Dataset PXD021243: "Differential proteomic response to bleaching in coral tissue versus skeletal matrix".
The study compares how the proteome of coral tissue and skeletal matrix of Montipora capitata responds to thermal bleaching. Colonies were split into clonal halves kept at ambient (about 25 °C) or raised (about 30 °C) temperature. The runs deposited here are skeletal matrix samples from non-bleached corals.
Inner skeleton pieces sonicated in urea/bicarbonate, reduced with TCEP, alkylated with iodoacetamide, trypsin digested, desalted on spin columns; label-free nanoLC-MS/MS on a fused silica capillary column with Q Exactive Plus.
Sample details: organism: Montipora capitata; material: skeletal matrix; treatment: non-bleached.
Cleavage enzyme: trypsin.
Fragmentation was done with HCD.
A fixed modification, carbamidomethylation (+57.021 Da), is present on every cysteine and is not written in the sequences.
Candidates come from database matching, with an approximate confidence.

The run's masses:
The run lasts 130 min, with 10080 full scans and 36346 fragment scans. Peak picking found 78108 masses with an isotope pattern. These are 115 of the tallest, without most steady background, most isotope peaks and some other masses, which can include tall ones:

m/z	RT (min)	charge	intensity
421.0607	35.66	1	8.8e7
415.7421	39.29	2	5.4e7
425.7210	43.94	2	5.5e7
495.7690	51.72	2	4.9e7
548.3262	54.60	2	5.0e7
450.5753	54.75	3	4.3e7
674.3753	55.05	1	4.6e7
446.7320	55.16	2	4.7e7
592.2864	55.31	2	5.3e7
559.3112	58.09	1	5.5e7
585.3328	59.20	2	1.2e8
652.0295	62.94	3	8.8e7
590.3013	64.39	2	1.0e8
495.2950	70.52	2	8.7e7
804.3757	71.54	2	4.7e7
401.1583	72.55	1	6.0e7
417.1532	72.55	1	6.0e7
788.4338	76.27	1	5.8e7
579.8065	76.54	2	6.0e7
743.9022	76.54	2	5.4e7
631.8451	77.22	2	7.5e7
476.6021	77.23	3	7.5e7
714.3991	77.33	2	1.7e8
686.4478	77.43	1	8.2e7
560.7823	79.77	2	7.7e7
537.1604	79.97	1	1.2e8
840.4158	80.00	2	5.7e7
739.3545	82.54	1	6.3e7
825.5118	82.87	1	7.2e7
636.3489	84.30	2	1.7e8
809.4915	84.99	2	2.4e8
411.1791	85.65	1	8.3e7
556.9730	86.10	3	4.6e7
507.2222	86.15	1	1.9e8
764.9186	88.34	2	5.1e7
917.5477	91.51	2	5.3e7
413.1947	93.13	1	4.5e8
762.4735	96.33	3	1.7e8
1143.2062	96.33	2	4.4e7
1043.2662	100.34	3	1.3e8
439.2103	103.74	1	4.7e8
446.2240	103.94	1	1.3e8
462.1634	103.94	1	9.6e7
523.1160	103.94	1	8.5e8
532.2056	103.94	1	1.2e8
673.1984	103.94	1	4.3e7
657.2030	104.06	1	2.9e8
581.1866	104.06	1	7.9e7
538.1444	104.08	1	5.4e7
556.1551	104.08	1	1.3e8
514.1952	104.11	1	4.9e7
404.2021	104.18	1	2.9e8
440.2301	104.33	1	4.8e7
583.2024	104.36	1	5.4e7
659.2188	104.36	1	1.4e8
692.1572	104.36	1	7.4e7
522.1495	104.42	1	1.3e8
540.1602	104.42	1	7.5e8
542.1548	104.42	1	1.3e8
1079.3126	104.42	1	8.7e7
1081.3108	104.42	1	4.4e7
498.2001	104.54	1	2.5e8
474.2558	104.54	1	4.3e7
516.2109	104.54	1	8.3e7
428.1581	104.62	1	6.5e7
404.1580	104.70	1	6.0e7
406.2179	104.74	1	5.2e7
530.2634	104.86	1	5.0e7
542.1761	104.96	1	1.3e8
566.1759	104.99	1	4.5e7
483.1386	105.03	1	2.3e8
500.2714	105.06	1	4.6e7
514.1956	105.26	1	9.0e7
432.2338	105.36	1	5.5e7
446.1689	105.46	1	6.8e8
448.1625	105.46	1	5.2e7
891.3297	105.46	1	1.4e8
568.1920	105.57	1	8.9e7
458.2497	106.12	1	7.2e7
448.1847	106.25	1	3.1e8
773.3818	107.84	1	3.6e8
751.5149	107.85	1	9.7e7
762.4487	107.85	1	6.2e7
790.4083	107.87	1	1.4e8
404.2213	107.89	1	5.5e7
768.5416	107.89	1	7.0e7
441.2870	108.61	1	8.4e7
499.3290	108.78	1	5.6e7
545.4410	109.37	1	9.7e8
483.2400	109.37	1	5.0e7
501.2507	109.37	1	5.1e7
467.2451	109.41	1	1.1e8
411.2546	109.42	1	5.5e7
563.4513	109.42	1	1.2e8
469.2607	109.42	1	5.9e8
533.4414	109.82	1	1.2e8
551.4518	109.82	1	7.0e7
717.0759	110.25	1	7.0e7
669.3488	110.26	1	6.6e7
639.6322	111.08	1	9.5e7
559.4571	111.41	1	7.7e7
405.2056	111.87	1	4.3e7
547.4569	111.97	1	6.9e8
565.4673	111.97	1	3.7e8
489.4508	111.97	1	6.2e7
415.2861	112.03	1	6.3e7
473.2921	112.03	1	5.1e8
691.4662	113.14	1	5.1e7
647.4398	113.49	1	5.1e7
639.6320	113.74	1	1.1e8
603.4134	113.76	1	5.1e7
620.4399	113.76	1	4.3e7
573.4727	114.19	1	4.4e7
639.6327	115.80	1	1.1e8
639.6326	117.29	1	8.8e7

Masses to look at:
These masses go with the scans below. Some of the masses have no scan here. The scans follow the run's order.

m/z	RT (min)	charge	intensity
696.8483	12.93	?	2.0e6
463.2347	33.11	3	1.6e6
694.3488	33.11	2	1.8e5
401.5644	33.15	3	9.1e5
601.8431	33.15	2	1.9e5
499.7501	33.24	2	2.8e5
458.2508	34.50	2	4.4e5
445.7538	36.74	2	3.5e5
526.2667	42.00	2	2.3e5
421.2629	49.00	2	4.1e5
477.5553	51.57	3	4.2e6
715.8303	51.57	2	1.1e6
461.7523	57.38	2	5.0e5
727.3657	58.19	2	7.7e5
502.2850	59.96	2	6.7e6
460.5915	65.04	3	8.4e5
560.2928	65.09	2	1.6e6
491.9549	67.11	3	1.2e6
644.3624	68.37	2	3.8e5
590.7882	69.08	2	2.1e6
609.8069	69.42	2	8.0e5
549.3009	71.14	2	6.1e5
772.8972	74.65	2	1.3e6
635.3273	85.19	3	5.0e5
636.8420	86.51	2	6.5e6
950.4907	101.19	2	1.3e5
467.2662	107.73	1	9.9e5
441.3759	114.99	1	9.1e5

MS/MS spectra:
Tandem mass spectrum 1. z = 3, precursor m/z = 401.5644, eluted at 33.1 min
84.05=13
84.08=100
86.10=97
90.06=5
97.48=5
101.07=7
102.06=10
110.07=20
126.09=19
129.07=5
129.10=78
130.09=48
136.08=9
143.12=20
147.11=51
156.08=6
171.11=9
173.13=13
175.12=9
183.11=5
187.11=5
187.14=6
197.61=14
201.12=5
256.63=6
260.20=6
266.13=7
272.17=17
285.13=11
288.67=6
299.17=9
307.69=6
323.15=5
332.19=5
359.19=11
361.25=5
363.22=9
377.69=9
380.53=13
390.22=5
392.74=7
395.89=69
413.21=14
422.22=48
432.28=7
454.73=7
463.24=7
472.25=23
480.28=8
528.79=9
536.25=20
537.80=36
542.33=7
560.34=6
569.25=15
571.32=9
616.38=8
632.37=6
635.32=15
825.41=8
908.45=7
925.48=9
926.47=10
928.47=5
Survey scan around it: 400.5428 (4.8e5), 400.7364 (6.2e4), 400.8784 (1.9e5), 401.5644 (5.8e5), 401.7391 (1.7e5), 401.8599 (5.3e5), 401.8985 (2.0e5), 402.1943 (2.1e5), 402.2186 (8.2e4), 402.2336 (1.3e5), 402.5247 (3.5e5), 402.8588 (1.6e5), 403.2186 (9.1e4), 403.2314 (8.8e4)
Interpretation: KDRELEATIK
ID confidence: 99%
Assignments: 84.08 immonium K-NH3; 86.10 immonium L/I; 129.10 y1-H2O; 395.89 prec-NH3^3; 147.11 y1; 130.09 y1-NH3; 537.80 y9^2; 472.25 b8^2; 413.21 b7-NH3^2; 84.05 immonium E-H2O; 926.47 b8-NH3; 102.06 immonium E; 528.79 b9^2; 925.48 b8-H2O; 377.69 b6-NH3^2; 825.41 b7-NH3; 480.28 y8^2; 463.24 b8-H2O^2; 432.28 y4; 260.20 y2; 256.63 b4-NH3^2; 361.25 y3

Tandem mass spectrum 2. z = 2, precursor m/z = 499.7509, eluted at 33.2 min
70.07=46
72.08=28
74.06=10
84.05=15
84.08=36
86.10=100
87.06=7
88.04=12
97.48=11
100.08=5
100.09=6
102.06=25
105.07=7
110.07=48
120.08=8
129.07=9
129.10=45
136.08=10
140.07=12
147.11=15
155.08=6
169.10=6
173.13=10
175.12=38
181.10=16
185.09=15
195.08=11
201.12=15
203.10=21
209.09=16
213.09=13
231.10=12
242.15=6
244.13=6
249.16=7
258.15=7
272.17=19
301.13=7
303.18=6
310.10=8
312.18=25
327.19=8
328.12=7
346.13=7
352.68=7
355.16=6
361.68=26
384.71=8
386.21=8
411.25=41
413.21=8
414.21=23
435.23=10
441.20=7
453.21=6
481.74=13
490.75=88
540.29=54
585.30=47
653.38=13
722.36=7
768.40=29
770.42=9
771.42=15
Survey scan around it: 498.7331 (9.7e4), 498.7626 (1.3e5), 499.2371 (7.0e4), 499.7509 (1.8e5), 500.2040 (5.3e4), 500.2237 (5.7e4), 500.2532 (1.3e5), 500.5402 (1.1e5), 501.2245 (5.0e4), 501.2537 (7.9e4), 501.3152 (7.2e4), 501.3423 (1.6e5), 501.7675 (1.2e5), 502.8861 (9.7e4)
Interpretation: ETDLEVHR
ID confidence: 99%
Assignments: 86.10 immonium L/I; 490.75 prec-H2O^2; 540.29 y4; 110.07 immonium H; 411.25 y3; 175.12 y1; 768.40 y6; 72.08 immonium V; 102.06 a1; 312.18 y2; 203.10 a2; 84.05 immonium E-H2O; 213.09 b2-H2O; 653.38 y5; 88.04 immonium D; 231.10 b2; 74.06 immonium T; 435.23 y7^2; 384.71 y6^2; 327.19 y5^2; 328.12 b3-H2O; 346.13 b3; 441.20 b4-H2O

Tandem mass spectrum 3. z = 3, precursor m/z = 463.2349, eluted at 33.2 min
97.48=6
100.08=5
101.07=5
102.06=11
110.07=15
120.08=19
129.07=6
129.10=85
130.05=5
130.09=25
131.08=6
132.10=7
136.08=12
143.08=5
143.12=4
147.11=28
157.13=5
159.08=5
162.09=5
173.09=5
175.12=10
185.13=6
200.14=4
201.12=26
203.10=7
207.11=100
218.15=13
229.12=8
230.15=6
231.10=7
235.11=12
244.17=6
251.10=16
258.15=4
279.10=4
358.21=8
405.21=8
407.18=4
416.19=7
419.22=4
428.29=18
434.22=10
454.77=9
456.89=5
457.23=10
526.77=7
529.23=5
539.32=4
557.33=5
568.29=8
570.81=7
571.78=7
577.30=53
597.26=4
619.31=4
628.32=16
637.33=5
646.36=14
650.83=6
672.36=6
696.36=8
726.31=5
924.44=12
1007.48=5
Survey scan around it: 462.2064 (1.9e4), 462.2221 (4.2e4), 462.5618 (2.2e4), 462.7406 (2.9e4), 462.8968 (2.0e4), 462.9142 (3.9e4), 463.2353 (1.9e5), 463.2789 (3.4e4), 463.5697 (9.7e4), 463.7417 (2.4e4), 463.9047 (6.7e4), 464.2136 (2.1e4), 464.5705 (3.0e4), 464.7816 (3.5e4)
Interpretation: SFTKDHDEPLAK
ID confidence: 99%
Assignments: 207.11 a2; 129.10 y1-H2O; 577.30 y10^2; 147.11 y1; 201.12 y2-NH3; 130.09 y1-NH3; 120.08 immonium F; 428.29 y4; 110.07 immonium H; 218.15 y2; 924.44 y8; 235.11 b2; 102.06 immonium E; 434.22 y11^3; 457.23 prec-H2O^3; 405.21 y7^2; 568.29 y10-H2O^2; 526.77 y9^2; 416.19 b7^2; 230.15 int(TK); 650.83 y11^2; 672.36 y6; 185.13 int(LA); 557.33 y5; 529.23 b9^2; 157.13 int(LA-CO); 539.32 y5-H2O; 407.18 b7-H2O^2; 200.14 y2-H2O

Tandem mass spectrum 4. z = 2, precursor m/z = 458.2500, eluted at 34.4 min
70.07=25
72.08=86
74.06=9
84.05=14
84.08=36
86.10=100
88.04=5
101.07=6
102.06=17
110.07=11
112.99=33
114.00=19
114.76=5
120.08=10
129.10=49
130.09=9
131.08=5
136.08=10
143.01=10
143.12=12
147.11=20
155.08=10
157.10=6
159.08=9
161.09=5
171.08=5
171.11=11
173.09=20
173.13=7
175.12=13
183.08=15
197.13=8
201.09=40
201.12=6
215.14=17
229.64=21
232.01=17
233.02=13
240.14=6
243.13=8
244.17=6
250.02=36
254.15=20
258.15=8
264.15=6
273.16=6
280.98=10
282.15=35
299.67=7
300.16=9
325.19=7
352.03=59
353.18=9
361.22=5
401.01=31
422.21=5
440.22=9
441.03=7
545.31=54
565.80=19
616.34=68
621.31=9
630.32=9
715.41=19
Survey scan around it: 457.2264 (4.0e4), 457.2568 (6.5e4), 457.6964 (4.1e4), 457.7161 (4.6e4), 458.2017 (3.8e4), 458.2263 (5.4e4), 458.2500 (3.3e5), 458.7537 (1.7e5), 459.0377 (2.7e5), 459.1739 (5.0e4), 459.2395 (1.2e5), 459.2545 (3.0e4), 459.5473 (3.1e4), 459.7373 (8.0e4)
Interpretation: EAVASPVSR
ID confidence: 99%
Assignments: 72.08 immonium V; 616.34 y6; 545.31 y5; 201.09 b2; 282.15 b3-H2O; 70.07 immonium P; 229.64 y4^2; 173.09 a2; 715.41 y7; 102.06 a1; 183.08 b2-H2O; 84.05 immonium E-H2O; 175.12 y1; 353.18 b4-H2O; 440.22 b5-H2O; 300.16 b3; 258.15 int(VAS); 299.67 y6-H2O^2; 264.15 y5-H2O^2; 240.14 int(VAS-H2O); 273.16 y5^2; 361.22 y3

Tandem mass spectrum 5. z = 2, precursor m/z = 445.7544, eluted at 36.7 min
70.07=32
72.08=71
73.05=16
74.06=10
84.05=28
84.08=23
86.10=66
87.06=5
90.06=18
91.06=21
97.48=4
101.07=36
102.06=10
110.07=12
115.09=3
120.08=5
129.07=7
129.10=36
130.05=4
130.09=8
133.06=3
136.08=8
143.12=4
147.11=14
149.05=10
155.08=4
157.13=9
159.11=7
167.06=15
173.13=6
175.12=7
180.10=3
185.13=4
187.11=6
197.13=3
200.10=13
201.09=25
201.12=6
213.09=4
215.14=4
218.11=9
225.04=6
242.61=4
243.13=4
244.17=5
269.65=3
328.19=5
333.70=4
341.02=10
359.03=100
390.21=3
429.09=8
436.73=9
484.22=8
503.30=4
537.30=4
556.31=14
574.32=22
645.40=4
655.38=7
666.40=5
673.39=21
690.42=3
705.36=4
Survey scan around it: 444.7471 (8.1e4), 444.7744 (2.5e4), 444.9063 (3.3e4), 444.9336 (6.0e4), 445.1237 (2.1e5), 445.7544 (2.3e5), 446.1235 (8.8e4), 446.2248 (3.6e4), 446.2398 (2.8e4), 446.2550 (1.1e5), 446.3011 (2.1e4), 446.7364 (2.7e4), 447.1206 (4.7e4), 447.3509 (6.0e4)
Interpretation: KGSITSVQA
ID confidence: 50%
Close rivals: none of these (50%)
Assignments: 72.08 immonium V; 86.10 immonium L/I; 101.07 immonium Q; 84.05 immonium Q-NH3; 201.09 y2-NH3; 84.08 immonium K-NH3; 574.32 b6; 673.39 b7; 90.06 y1; 556.31 b6-H2O; 200.10 y2-H2O; 74.06 immonium T; 218.11 y2; 655.38 b7-H2O; 328.19 b7-H2O^2; 645.40 a7

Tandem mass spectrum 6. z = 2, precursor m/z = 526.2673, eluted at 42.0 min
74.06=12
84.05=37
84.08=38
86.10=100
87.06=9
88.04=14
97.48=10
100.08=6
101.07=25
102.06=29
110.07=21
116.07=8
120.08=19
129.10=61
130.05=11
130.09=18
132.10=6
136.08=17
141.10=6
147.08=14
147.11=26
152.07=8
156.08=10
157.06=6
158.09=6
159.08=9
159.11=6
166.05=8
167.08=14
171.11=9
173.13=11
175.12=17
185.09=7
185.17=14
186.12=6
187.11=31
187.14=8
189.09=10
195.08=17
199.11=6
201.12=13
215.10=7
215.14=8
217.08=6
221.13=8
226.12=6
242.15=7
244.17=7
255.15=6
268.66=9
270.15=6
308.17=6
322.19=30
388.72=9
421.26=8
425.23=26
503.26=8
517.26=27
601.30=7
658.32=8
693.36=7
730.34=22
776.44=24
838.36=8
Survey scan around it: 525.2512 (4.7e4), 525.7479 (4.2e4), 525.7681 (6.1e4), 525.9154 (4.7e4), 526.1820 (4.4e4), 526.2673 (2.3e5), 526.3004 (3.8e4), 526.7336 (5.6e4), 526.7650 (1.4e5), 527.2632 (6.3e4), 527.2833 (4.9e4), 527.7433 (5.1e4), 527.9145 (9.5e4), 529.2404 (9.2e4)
Interpretation: SDRIEEFR
ID confidence: 95%
Assignments: 86.10 immonium L/I; 84.05 immonium E-H2O; 322.19 y2; 102.06 immonium E; 517.26 prec-H2O^2; 425.23 y6^2; 730.34 b6; 120.08 immonium F; 175.12 y1; 88.04 immonium D; 693.36 y5; 601.30 b5; 158.09 y1-NH3

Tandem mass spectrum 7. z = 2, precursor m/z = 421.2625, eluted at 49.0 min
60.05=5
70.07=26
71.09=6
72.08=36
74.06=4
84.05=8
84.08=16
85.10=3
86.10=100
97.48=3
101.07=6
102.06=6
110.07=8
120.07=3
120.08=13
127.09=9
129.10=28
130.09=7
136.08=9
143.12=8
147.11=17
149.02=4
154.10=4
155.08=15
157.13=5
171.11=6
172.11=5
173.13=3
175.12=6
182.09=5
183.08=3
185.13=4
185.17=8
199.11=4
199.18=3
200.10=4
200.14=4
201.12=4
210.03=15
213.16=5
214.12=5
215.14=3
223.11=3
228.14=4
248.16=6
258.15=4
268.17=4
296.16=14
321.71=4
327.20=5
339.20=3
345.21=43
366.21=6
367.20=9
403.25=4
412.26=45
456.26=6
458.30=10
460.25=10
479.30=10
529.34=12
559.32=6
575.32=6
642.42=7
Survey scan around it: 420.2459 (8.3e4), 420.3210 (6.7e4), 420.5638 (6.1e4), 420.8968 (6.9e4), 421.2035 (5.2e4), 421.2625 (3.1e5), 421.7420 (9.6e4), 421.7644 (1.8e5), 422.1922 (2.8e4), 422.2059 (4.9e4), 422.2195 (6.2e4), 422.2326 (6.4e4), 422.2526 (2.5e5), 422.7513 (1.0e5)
Interpretation: QALAIPTK
ID confidence: 99%
Assignments: 86.10 immonium L/I; 412.26 prec-H2O^2; 345.21 y3; 129.10 y1-H2O; 70.07 immonium P; 147.11 y1; 84.08 immonium K-NH3; 296.16 b3-NH3; 529.34 y5; 479.30 b5-H2O; 458.30 y4; 367.20 b4-NH3; 84.05 immonium Q-NH3; 642.42 y6; 130.09 y1-NH3; 171.11 int(PT-CO); 101.07 a1; 366.21 b4-H2O; 248.16 y2; 172.11 a2; 182.09 b2-H2O; 157.13 int(AL-CO); 327.20 y3-H2O; 74.06 immonium T; 321.71 y6^2; 185.13 int(AL); 200.10 b2; 199.11 int(PT); 183.08 b2-NH3

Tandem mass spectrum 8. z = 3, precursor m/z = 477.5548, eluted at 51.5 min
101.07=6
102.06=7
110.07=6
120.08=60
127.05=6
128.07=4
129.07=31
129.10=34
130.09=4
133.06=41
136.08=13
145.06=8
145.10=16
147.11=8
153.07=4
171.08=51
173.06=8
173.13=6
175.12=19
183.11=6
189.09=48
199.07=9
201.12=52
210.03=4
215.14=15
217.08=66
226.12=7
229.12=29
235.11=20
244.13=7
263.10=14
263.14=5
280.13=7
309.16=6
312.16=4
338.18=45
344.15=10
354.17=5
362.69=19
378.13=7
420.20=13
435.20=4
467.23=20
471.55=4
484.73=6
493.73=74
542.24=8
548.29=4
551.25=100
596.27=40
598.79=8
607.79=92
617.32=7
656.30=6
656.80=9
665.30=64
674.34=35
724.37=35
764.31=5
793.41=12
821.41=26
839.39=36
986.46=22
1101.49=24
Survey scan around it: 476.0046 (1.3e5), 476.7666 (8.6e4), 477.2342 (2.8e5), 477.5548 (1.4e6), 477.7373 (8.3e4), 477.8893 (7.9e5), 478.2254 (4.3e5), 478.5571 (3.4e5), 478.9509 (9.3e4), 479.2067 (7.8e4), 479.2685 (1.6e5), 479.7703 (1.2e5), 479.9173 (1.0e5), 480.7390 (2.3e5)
Interpretation: TDIDFDKEEYR
ID confidence: 99%
Assignments: 551.25 y8^2; 607.79 y9^2; 493.73 y7^2; 217.08 b2; 665.30 y10^2; 120.08 immonium F; 201.12 int(DI-CO); 189.09 a2; 338.18 y2; 596.27 y4; 839.39 y6; 724.37 y5; 229.12 int(DI); 1101.49 y8; 986.46 y7; 467.23 y3; 235.11 int(DF-CO); 175.12 y1; 362.69 y5^2; 263.10 int(DF); 420.20 y6^2; 136.08 immonium Y; 344.15 int(DID); 199.07 b2-H2O; 656.80 y10-H2O^2 iso1; 598.79 y9-H2O^2; 542.24 y8-H2O^2; 378.13 int(DFD); 244.13 int(DK); 102.06 immonium E; 656.30 y10-H2O^2; 484.73 y7-H2O^2; 354.17 y5-NH3^2; 471.55 prec-H2O^3; 312.16 b3-H2O

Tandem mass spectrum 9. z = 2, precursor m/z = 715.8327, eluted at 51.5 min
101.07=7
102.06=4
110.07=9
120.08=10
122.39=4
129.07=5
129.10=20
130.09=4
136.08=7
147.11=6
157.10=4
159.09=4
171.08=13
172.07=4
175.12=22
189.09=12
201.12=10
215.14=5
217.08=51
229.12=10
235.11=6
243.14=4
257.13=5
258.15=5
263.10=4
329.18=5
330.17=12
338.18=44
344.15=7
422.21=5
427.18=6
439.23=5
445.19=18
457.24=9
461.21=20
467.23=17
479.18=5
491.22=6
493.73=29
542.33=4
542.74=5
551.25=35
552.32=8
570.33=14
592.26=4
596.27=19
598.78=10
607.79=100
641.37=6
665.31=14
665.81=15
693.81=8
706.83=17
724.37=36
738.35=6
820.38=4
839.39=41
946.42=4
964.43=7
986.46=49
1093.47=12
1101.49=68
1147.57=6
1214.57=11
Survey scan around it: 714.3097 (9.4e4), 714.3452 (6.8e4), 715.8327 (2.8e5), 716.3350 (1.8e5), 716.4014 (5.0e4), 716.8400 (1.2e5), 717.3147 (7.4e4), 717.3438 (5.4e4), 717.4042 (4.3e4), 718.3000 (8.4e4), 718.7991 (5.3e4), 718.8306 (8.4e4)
Same neutral mass as scan 8, in a different charge state and at about the same time. Recurring here: scan 8's y5, y6, y7, y7^2, y8, y8^2, y9^2 and y10^2.
Interpretation: TDIDFDKEEYR
ID confidence: 90%
Assignments: 607.79 y9^2; 1101.49 y8; 217.08 b2; 986.46 y7; 338.18 y2; 839.39 y6; 724.37 y5; 551.25 y8^2; 493.73 y7^2; 175.12 y1; 596.27 y4; 445.19 b4; 467.23 y3; 706.83 prec-H2O^2; 665.81 y10^2 iso1; 665.31 y10^2; 1093.47 b9; 330.17 b3; 189.09 a2; 1214.57 y9; 598.78 y9-H2O^2; 120.08 immonium F; 201.12 int(DI-CO); 229.12 int(DI); 136.08 immonium Y; 344.15 int(DID); 964.43 b8; 427.18 b4-H2O; 491.22 int(DIDF); 235.11 int(DF-CO); 258.15 int(KE); 542.74 y8-NH3^2; 263.10 int(DF); 592.26 b5; 102.06 immonium E; 946.42 b8-H2O

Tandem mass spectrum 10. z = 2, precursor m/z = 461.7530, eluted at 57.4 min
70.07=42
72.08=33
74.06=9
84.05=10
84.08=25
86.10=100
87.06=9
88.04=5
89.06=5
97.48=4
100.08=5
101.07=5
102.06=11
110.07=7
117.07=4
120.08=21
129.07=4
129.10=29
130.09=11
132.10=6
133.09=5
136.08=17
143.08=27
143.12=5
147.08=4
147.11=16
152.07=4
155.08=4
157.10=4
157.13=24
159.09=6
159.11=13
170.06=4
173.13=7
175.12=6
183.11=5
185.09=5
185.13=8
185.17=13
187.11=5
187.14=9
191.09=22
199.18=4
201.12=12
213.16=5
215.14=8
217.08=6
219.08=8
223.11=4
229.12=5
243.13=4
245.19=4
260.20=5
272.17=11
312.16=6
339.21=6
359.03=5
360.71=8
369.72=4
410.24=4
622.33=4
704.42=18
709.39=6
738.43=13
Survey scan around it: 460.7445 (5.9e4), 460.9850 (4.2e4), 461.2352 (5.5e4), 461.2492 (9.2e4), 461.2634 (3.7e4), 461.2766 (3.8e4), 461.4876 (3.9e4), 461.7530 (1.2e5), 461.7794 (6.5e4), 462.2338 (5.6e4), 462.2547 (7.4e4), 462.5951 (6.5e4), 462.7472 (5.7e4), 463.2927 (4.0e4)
Interpretation: SMTTELLK
ID confidence: 35%
Close rivals: none of these (65%)
Assignments: 86.10 immonium L/I; 129.10 y1-H2O; 84.08 immonium K-NH3; 191.09 a2; 704.42 y6; 147.11 y1; 102.06 immonium E; 130.09 y1-NH3; 84.05 immonium E-H2O; 74.06 immonium T; 219.08 b2; 260.20 y2

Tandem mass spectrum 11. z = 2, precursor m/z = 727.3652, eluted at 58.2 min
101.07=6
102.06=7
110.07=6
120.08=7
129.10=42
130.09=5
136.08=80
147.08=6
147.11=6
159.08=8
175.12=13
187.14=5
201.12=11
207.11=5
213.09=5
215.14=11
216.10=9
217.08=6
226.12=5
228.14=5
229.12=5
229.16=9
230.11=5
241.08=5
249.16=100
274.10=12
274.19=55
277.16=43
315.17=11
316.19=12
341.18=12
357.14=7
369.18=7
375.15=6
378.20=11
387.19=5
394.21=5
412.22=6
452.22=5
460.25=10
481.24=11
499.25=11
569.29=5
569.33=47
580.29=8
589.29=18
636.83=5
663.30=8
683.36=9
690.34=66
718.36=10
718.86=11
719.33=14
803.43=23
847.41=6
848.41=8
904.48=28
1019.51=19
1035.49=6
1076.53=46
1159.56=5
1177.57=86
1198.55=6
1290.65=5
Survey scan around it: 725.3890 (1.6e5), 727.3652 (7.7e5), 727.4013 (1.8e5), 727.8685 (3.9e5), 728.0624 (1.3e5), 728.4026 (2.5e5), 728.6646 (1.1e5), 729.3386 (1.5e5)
Interpretation: YLTGN[Deamidated]TITEADVR
ID confidence: 99%
Assignments: 249.16 a2; 1177.57 y11; 136.08 immonium Y; 690.34 y6; 274.19 y2; 1076.53 y10; 277.16 b2; 904.48 y8; 803.43 y7; 1019.51 y9; 589.29 y5; 175.12 y1; 274.10 int(TGN[Deamidated]); 316.19 int(TIT); 718.86 prec-H2O^2 iso1; 378.20 b3; 215.14 int(LT); 460.25 y4; 718.36 prec-H2O^2; 159.08 int(TG); 848.41 b8-NH3; 580.29 y11-H2O^2; 102.06 immonium E; 217.08 int(N[Deamidated]T); 375.15 int(TGN[Deamidated]T); 1159.56 y11-H2O; 187.14 int(LT-CO); 387.19 int(LTGN[Deamidated]); 1290.65 y12; 636.83 y12-H2O^2

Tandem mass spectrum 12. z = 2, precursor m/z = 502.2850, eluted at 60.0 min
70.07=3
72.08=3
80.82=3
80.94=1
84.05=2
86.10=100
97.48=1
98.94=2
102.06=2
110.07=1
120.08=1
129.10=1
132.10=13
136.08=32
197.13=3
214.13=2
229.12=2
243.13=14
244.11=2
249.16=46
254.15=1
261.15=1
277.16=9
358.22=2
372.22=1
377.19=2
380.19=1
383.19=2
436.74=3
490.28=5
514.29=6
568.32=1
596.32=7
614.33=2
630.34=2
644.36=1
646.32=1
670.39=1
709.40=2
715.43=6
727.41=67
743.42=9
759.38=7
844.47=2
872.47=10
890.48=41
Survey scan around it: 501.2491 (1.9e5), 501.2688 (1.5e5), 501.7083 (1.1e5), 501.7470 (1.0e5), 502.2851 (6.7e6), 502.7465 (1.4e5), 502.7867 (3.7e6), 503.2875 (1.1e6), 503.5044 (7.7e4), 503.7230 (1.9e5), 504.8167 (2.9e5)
Interpretation: IYGRPGVEL
ID confidence: 99%
Assignments: 86.10 immonium L/I; 727.41 y7; 249.16 a2; 890.48 y8; 136.08 immonium Y; 243.13 y2-H2O; 132.10 y1; 872.47 b8; 277.16 b2; 743.42 b7; 715.43 a7; 514.29 y5; 490.28 b4; 72.08 immonium V; 436.74 b8^2; 70.07 immonium P; 709.40 y7-H2O; 102.06 immonium E; 844.47 a8; 383.19 int(PGVE); 377.19 int(YGR); 214.13 int(GR); 229.12 int(VE); 84.05 immonium E-H2O; 261.15 y2; 670.39 y6; 372.22 b7^2; 254.15 int(PGV); 644.36 b6

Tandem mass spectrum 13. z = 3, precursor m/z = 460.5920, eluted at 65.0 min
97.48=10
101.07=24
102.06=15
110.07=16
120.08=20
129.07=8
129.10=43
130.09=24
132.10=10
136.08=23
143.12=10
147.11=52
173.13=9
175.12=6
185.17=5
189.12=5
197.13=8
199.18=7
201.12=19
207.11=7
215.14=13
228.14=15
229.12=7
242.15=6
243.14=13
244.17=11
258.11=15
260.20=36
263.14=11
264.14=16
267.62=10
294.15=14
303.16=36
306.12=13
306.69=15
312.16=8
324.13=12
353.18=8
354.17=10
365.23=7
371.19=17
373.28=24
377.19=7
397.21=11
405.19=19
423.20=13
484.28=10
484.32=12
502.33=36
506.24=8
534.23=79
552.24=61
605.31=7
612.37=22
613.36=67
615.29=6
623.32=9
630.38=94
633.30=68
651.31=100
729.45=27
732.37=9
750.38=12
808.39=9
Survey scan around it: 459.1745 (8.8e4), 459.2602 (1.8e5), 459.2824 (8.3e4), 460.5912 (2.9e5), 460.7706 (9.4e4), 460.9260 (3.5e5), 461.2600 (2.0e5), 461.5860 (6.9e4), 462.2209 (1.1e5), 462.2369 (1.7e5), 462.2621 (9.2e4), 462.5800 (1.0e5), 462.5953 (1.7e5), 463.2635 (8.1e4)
Interpretation: EGHVEVVQELLK
ID confidence: 99%
Assignments: 651.31 b6; 630.38 y5; 534.23 b5-H2O; 633.30 b6-H2O; 613.36 y5-NH3; 552.24 b5; 147.11 y1; 129.10 y1-H2O; 502.33 y4; 260.20 y2; 729.45 y6; 130.09 y1-NH3; 373.28 y3; 101.07 immonium Q; 612.37 y5-H2O; 201.12 int(VE-CO); 405.19 b4-H2O; 371.19 int(QEL); 110.07 immonium H; 258.11 int(QE); 102.06 a1; 228.14 int(VQ); 306.69 y5-H2O^2; 423.20 b4; 215.14 int(EL-CO); 306.12 b3-H2O; 243.14 int(EL); 324.13 b3; 484.32 y4-H2O; 750.38 b7; 267.62 b5-H2O^2; 484.28 int(QELL); 732.37 b7-H2O; 623.32 a6; 353.18 int(QEL-H2O); 229.12 int(VE); 365.23 y6^2

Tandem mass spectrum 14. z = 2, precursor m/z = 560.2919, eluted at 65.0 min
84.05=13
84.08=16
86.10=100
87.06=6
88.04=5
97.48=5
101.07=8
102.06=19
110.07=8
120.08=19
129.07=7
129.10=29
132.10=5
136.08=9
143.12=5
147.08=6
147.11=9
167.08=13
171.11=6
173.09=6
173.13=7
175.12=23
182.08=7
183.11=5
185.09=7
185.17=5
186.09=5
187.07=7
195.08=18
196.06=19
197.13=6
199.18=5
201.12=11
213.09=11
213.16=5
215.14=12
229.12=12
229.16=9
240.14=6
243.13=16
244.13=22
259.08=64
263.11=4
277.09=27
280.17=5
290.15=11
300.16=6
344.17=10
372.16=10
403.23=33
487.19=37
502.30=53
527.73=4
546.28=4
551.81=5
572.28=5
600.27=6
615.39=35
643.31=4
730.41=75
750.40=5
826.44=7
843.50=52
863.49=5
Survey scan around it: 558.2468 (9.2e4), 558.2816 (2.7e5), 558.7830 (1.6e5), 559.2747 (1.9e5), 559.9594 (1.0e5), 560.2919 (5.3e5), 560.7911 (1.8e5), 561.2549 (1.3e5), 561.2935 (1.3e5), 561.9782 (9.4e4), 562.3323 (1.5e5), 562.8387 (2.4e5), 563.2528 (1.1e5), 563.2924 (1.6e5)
Interpretation: EM[Oxidation]IDLVLDR
ID confidence: 99%
Assignments: 86.10 immonium L/I; 730.41 y6; 259.08 b2-H2O; 502.30 y4; 843.50 y7; 487.19 b4-H2O; 615.39 y5; 403.23 y3; 277.09 b2; 175.12 y1; 102.06 a1; 84.05 immonium E-H2O; 229.12 int(ID); 213.09 b2-CH4SO; 290.15 y2; 201.12 int(ID-CO); 372.16 b3-H2O; 600.27 b5-H2O; 88.04 immonium D; 185.17 int(LV-CO); 213.16 int(LV)

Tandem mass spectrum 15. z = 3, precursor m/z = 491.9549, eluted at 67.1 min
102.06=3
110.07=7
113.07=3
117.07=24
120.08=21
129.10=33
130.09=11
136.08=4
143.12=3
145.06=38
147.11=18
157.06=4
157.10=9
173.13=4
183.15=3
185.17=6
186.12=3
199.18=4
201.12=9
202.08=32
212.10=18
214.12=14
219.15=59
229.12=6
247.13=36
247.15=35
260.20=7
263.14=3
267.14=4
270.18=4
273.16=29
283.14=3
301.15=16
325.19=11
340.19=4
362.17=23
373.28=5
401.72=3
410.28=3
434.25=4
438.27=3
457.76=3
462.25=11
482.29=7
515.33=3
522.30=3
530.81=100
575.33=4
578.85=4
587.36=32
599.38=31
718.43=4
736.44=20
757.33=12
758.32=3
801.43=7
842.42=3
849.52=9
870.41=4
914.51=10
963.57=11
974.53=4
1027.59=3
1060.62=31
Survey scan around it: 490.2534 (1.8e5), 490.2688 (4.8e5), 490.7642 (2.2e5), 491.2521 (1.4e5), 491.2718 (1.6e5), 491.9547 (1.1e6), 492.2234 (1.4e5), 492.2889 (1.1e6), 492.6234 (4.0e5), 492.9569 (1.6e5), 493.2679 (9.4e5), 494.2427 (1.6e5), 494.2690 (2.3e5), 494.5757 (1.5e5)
Interpretation: SGGVLPNIHPELLK
ID confidence: 99%
Assignments: 530.81 y9^2; 145.06 b2; 129.10 y1-H2O; 587.36 y10^2; 202.08 b3; 599.38 y5; 1060.62 y9; 273.16 a4; 117.07 a2; 736.44 y6; 212.10 int(PN); 147.11 y1; 301.15 b4; 214.12 int(GGV); 325.19 int(LPN); 963.57 y8; 130.09 y1-NH3; 462.25 int(PNIH); 157.10 int(GV); 849.52 y7; 260.20 y2; 482.29 y8^2; 110.07 immonium H; 373.28 y3; 340.19 int(PEL); 718.43 y6-H2O; 270.18 int(GVL); 578.85 y10-NH3^2; 102.06 immonium E; 522.30 y9-NH3^2; 438.27 int(LPNI); 283.14 b4-H2O

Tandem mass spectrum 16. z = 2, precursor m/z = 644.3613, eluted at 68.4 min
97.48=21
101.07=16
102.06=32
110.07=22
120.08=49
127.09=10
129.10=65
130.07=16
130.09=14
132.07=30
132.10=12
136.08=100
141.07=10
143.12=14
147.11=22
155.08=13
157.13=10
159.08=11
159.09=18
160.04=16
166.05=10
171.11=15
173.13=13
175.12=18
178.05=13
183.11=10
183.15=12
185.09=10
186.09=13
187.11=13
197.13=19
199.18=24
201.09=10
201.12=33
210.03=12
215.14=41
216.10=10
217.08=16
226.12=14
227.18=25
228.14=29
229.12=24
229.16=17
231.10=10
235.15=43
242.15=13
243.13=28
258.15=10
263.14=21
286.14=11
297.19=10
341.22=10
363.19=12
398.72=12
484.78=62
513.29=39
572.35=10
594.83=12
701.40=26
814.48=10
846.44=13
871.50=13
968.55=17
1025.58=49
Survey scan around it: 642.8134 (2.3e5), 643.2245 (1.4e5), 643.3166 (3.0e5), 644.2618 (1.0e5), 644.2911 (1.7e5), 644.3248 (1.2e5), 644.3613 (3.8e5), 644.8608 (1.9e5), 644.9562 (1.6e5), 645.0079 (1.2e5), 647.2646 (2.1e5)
Interpretation: VYGPGLENGLLR
ID confidence: 98%
Assignments: 136.08 immonium Y; 484.78 y9^2; 1025.58 y10; 235.15 a2; 513.29 y10^2; 102.06 immonium E; 701.40 y6; 263.14 b2; 175.12 y1; 968.55 y9; 871.50 y8; 594.83 y11^2; 814.48 y7; 572.35 y5

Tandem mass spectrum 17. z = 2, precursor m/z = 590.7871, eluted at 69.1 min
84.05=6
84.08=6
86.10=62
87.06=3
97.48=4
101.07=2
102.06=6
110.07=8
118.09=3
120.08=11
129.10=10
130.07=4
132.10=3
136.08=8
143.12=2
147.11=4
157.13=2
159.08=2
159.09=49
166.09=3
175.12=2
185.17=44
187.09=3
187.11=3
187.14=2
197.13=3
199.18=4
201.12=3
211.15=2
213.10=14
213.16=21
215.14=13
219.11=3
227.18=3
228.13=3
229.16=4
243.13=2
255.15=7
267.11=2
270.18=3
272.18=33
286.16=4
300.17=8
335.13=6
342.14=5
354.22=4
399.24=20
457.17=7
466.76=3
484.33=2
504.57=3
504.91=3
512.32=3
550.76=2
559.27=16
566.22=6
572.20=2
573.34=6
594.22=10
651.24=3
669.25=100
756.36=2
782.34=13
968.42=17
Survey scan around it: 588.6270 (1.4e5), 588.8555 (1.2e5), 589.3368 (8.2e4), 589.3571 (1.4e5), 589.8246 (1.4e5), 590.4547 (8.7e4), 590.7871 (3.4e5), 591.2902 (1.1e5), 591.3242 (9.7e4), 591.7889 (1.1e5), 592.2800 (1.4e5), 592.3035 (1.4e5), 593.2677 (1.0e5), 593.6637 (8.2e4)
Interpretation: LVWIPDDEHG
ID confidence: 99%
Assignments: 669.25 y6; 86.10 immonium L/I; 159.09 immonium W; 185.17 a2; 272.18 int(WI-CO); 213.16 b2; 399.24 b3; 968.42 y8; 213.10 y2; 782.34 y7; 594.22 int(PDDEH); 300.17 int(WI); 110.07 immonium H; 457.17 y4; 102.06 immonium E; 84.05 immonium E-H2O; 335.13 y6^2; 342.14 y3; 286.16 int(VW); 651.24 y6-H2O; 512.32 b4; 572.20 y5; 484.33 a4; 267.11 int(EH); 211.15 int(IP)

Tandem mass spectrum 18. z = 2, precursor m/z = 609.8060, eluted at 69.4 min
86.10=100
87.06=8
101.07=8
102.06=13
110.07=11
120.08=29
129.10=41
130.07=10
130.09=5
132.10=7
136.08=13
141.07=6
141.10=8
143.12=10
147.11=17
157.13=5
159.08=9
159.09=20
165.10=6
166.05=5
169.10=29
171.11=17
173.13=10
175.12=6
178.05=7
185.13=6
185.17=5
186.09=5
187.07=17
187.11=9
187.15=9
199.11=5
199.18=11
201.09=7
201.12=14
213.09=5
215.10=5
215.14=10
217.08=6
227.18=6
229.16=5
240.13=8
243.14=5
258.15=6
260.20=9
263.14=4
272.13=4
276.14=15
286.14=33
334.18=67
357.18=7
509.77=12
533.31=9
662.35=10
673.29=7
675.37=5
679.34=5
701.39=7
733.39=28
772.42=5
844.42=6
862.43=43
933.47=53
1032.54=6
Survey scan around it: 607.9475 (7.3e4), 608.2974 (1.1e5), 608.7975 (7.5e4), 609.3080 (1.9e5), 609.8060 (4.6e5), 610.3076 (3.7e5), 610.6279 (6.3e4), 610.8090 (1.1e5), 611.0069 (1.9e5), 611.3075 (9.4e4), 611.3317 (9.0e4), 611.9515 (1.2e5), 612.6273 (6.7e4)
Interpretation: ADVAEAESWLK
ID confidence: 99%
Assignments: 86.10 immonium L/I; 933.47 y8; 862.43 y7; 129.10 y1-H2O; 286.14 b3; 733.39 y6; 159.09 immonium W; 147.11 y1; 187.07 b2; 171.11 int(VA); 102.06 immonium E; 662.35 y5; 143.12 int(VA-CO); 260.20 y2; 533.31 y4; 187.11 int(DV-CO); 159.08 a2; 201.09 int(AE); 357.18 b4; 217.08 int(ES); 1032.54 y9; 844.42 y7-H2O; 258.15 a3; 130.09 y1-NH3; 215.10 int(DV); 272.13 int(AEA)

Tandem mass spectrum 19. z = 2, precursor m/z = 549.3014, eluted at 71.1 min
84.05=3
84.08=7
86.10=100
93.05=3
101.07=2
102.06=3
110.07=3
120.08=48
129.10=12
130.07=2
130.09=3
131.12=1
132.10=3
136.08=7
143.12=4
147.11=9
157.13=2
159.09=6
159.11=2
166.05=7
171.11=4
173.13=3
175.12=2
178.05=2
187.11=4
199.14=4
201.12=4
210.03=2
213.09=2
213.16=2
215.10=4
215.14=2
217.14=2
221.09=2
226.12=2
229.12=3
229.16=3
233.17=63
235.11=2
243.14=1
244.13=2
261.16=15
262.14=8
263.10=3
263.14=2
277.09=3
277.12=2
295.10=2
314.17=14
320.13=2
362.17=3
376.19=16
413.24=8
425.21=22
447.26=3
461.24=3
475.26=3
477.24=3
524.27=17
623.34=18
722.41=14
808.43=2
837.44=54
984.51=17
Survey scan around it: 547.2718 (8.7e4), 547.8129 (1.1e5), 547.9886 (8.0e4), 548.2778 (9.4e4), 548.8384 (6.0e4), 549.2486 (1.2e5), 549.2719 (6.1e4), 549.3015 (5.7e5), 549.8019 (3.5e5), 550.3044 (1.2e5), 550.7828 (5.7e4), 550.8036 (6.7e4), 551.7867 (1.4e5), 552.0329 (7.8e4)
Interpretation: LFDVVVYDK
ID confidence: 99%
Assignments: 86.10 immonium L/I; 233.17 a2; 837.44 y7; 120.08 immonium F; 425.21 y3; 623.34 y5; 984.51 y8; 524.27 y4; 376.19 b3; 261.16 b2; 314.17 int(DVV); 722.41 y6; 129.10 y1-H2O; 147.11 y1; 413.24 int(DVVV); 262.14 y2; 136.08 immonium Y; 84.08 immonium K-NH3; 187.11 int(DV-CO); 199.14 int(VV); 215.10 int(DV); 447.26 a4; 362.17 int(FDV); 461.24 int(FDVV); 263.10 int(FD); 475.26 b4; 477.24 int(VVYD); 130.09 y1-NH3; 263.14 int(VY); 244.13 y2-H2O; 235.11 int(FD-CO)

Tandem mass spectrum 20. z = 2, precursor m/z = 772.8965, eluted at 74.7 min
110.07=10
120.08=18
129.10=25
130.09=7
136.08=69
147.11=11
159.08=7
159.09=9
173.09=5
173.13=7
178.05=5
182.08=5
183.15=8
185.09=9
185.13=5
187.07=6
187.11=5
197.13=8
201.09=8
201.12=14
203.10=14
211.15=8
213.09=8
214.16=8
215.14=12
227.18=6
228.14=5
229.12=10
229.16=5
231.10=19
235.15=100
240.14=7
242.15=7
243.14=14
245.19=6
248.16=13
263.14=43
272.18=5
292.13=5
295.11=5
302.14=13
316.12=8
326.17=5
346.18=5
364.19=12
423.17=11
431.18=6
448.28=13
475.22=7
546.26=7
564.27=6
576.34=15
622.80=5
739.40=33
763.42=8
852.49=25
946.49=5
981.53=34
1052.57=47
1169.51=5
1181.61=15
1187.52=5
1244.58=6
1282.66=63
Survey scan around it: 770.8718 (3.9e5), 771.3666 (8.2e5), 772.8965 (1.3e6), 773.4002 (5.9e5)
Interpretation: YVTEAELYQSLTK
ID confidence: 99%
Assignments: 235.15 a2; 136.08 immonium Y; 1282.66 y11; 1052.57 y9; 263.14 b2; 981.53 y8; 739.40 y6; 852.49 y7; 129.10 y1-H2O; 231.10 int(TE); 576.34 y5; 1181.61 y10; 243.14 int(EL); 203.10 int(TE-CO); 201.12 int(VT); 448.28 y4; 302.14 int(TEA); 248.16 y2; 215.14 int(LT); 364.19 b3; 147.11 y1; 213.09 int(TE-H2O); 201.09 int(EA); 197.13 int(LT-H2O); 475.22 b4-H2O; 173.13 int(VT-CO); 546.26 b5-H2O; 130.09 y1-NH3; 431.18 int(TEAE); 564.27 b5; 292.13 int(YQ); 346.18 b3-H2O; 173.09 int(EA-CO)

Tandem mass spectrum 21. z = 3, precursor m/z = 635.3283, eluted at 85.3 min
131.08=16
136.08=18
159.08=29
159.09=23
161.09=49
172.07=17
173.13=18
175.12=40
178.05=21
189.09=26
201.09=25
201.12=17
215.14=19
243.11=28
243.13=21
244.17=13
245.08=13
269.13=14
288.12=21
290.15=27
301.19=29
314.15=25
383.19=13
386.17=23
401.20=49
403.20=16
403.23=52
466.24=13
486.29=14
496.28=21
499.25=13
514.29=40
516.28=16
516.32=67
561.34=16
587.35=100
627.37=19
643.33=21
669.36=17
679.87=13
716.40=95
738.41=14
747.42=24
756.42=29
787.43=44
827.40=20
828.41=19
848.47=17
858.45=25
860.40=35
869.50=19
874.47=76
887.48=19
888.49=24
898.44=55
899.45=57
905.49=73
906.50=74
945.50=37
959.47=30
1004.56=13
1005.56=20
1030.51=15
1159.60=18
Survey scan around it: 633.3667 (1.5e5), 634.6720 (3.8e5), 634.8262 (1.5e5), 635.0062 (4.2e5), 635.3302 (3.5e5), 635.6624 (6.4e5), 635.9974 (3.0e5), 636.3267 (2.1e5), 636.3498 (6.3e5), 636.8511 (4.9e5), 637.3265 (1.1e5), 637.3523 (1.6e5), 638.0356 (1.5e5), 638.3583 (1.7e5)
Interpretation: TSDELAKDVASAEALLDR
ID confidence: 99%
Assignments: 587.35 y5; 716.40 y6; 874.47 y8; 516.32 y4; 403.23 y3; 161.09 a2; 787.43 y7; 175.12 y1; 945.50 y9; 860.40 b8; 959.47 b9; 290.15 y2; 189.09 b2; 858.45 y16^2; 288.12 int(SAE); 1159.60 y11; 1030.51 b10; 679.87 y13^2

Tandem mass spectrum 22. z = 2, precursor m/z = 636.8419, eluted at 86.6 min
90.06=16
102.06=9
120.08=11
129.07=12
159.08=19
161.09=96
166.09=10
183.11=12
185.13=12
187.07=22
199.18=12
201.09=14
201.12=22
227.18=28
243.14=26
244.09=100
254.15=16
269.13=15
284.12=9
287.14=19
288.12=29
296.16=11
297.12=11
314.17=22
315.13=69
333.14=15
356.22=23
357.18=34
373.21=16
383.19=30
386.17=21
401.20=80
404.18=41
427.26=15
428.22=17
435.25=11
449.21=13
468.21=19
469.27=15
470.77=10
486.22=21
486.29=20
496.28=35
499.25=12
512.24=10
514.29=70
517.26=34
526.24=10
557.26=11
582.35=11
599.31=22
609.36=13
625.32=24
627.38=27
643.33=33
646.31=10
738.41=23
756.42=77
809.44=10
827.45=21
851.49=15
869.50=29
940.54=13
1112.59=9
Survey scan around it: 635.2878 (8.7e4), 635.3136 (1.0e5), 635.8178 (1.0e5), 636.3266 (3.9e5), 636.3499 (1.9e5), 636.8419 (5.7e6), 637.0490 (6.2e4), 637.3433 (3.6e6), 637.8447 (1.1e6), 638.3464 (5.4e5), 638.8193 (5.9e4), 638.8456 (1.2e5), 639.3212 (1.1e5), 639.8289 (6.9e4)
Interpretation: SLEAEILLQQE
ID confidence: 65%
Close rivals: none of these (35%)
Assignments: 401.20 b4; 756.42 b7; 404.18 y3; 517.26 y4; 643.33 b6; 383.19 b4-H2O; 869.50 b8; 625.32 b6-H2O; 738.41 b7-H2O; 356.22 int(EIL); 314.17 int(LEA); 201.12 b2; 386.17 y3-H2O; 373.21 a4; 851.49 b8-H2O; 427.26 int(AEIL); 183.11 b2-H2O; 499.25 y4-H2O; 296.16 int(LEA-H2O); 512.24 b5-H2O; 102.06 immonium E

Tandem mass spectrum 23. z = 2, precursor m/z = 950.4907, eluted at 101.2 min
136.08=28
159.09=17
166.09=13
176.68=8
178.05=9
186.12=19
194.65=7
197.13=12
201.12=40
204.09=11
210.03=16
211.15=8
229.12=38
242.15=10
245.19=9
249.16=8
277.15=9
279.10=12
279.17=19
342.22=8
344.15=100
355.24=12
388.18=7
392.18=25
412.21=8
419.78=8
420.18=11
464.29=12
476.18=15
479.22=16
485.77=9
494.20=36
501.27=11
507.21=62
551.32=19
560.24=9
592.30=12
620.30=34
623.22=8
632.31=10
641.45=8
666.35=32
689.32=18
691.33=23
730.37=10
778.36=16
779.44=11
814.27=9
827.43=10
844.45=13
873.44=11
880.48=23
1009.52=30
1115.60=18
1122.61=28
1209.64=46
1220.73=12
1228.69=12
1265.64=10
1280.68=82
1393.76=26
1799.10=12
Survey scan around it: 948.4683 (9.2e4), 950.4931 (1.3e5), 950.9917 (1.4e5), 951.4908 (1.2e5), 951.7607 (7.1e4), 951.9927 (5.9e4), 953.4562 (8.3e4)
Interpretation: DLDYLASLETIDSGKLF
ID confidence: 99%
Assignments: 344.15 b3; 1280.68 y12; 507.21 b4; 1209.64 y11; 201.12 a2; 229.12 b2; 620.30 b5; 666.35 y6; 1009.52 y9; 1122.61 y10; 136.08 immonium Y; 1393.76 y13; 392.18 int(LDY); 880.48 y8; 691.33 b6; 551.32 y5; 279.17 y2; 186.12 int(GK); 479.22 a4; 778.36 b7; 166.09 y1; 464.29 y4; 279.10 int(DY); 592.30 a5; 779.44 y7; 873.44 b8-H2O; 827.43 y15-H2O^2; 277.15 int(YL); 249.16 int(YL-CO); 388.18 int(DSGK)

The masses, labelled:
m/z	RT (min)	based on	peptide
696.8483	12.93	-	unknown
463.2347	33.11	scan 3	SFTKDHDEPLAK
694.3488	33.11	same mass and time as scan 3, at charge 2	SFTKDHDEPLAK
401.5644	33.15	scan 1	KDRELEATIK
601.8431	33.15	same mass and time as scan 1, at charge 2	KDRELEATIK
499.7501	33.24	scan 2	ETDLEVHR
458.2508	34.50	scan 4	EAVASPVSR
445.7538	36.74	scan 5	KGSITSVQA (uncertain)
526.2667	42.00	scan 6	SDRIEEFR
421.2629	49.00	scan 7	QALAIPTK
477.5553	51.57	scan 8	TDIDFDKEEYR
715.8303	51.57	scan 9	TDIDFDKEEYR
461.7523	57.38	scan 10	SMTTELLK (only a guess)
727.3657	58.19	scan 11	YLTGN[Deamidated]TITEADVR
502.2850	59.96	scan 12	IYGRPGVEL
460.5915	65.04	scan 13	EGHVEVVQELLK
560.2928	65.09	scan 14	EM[Oxidation]IDLVLDR
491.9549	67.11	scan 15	SGGVLPNIHPELLK
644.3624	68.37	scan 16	VYGPGLENGLLR
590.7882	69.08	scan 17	LVWIPDDEHG
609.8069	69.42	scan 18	ADVAEAESWLK
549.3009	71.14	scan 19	LFDVVVYDK
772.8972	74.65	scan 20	YVTEAELYQSLTK
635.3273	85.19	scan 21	TSDELAKDVASAEALLDR
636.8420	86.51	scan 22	SLEAEILLQQE (uncertain)
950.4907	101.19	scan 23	DLDYLASLETIDSGKLF
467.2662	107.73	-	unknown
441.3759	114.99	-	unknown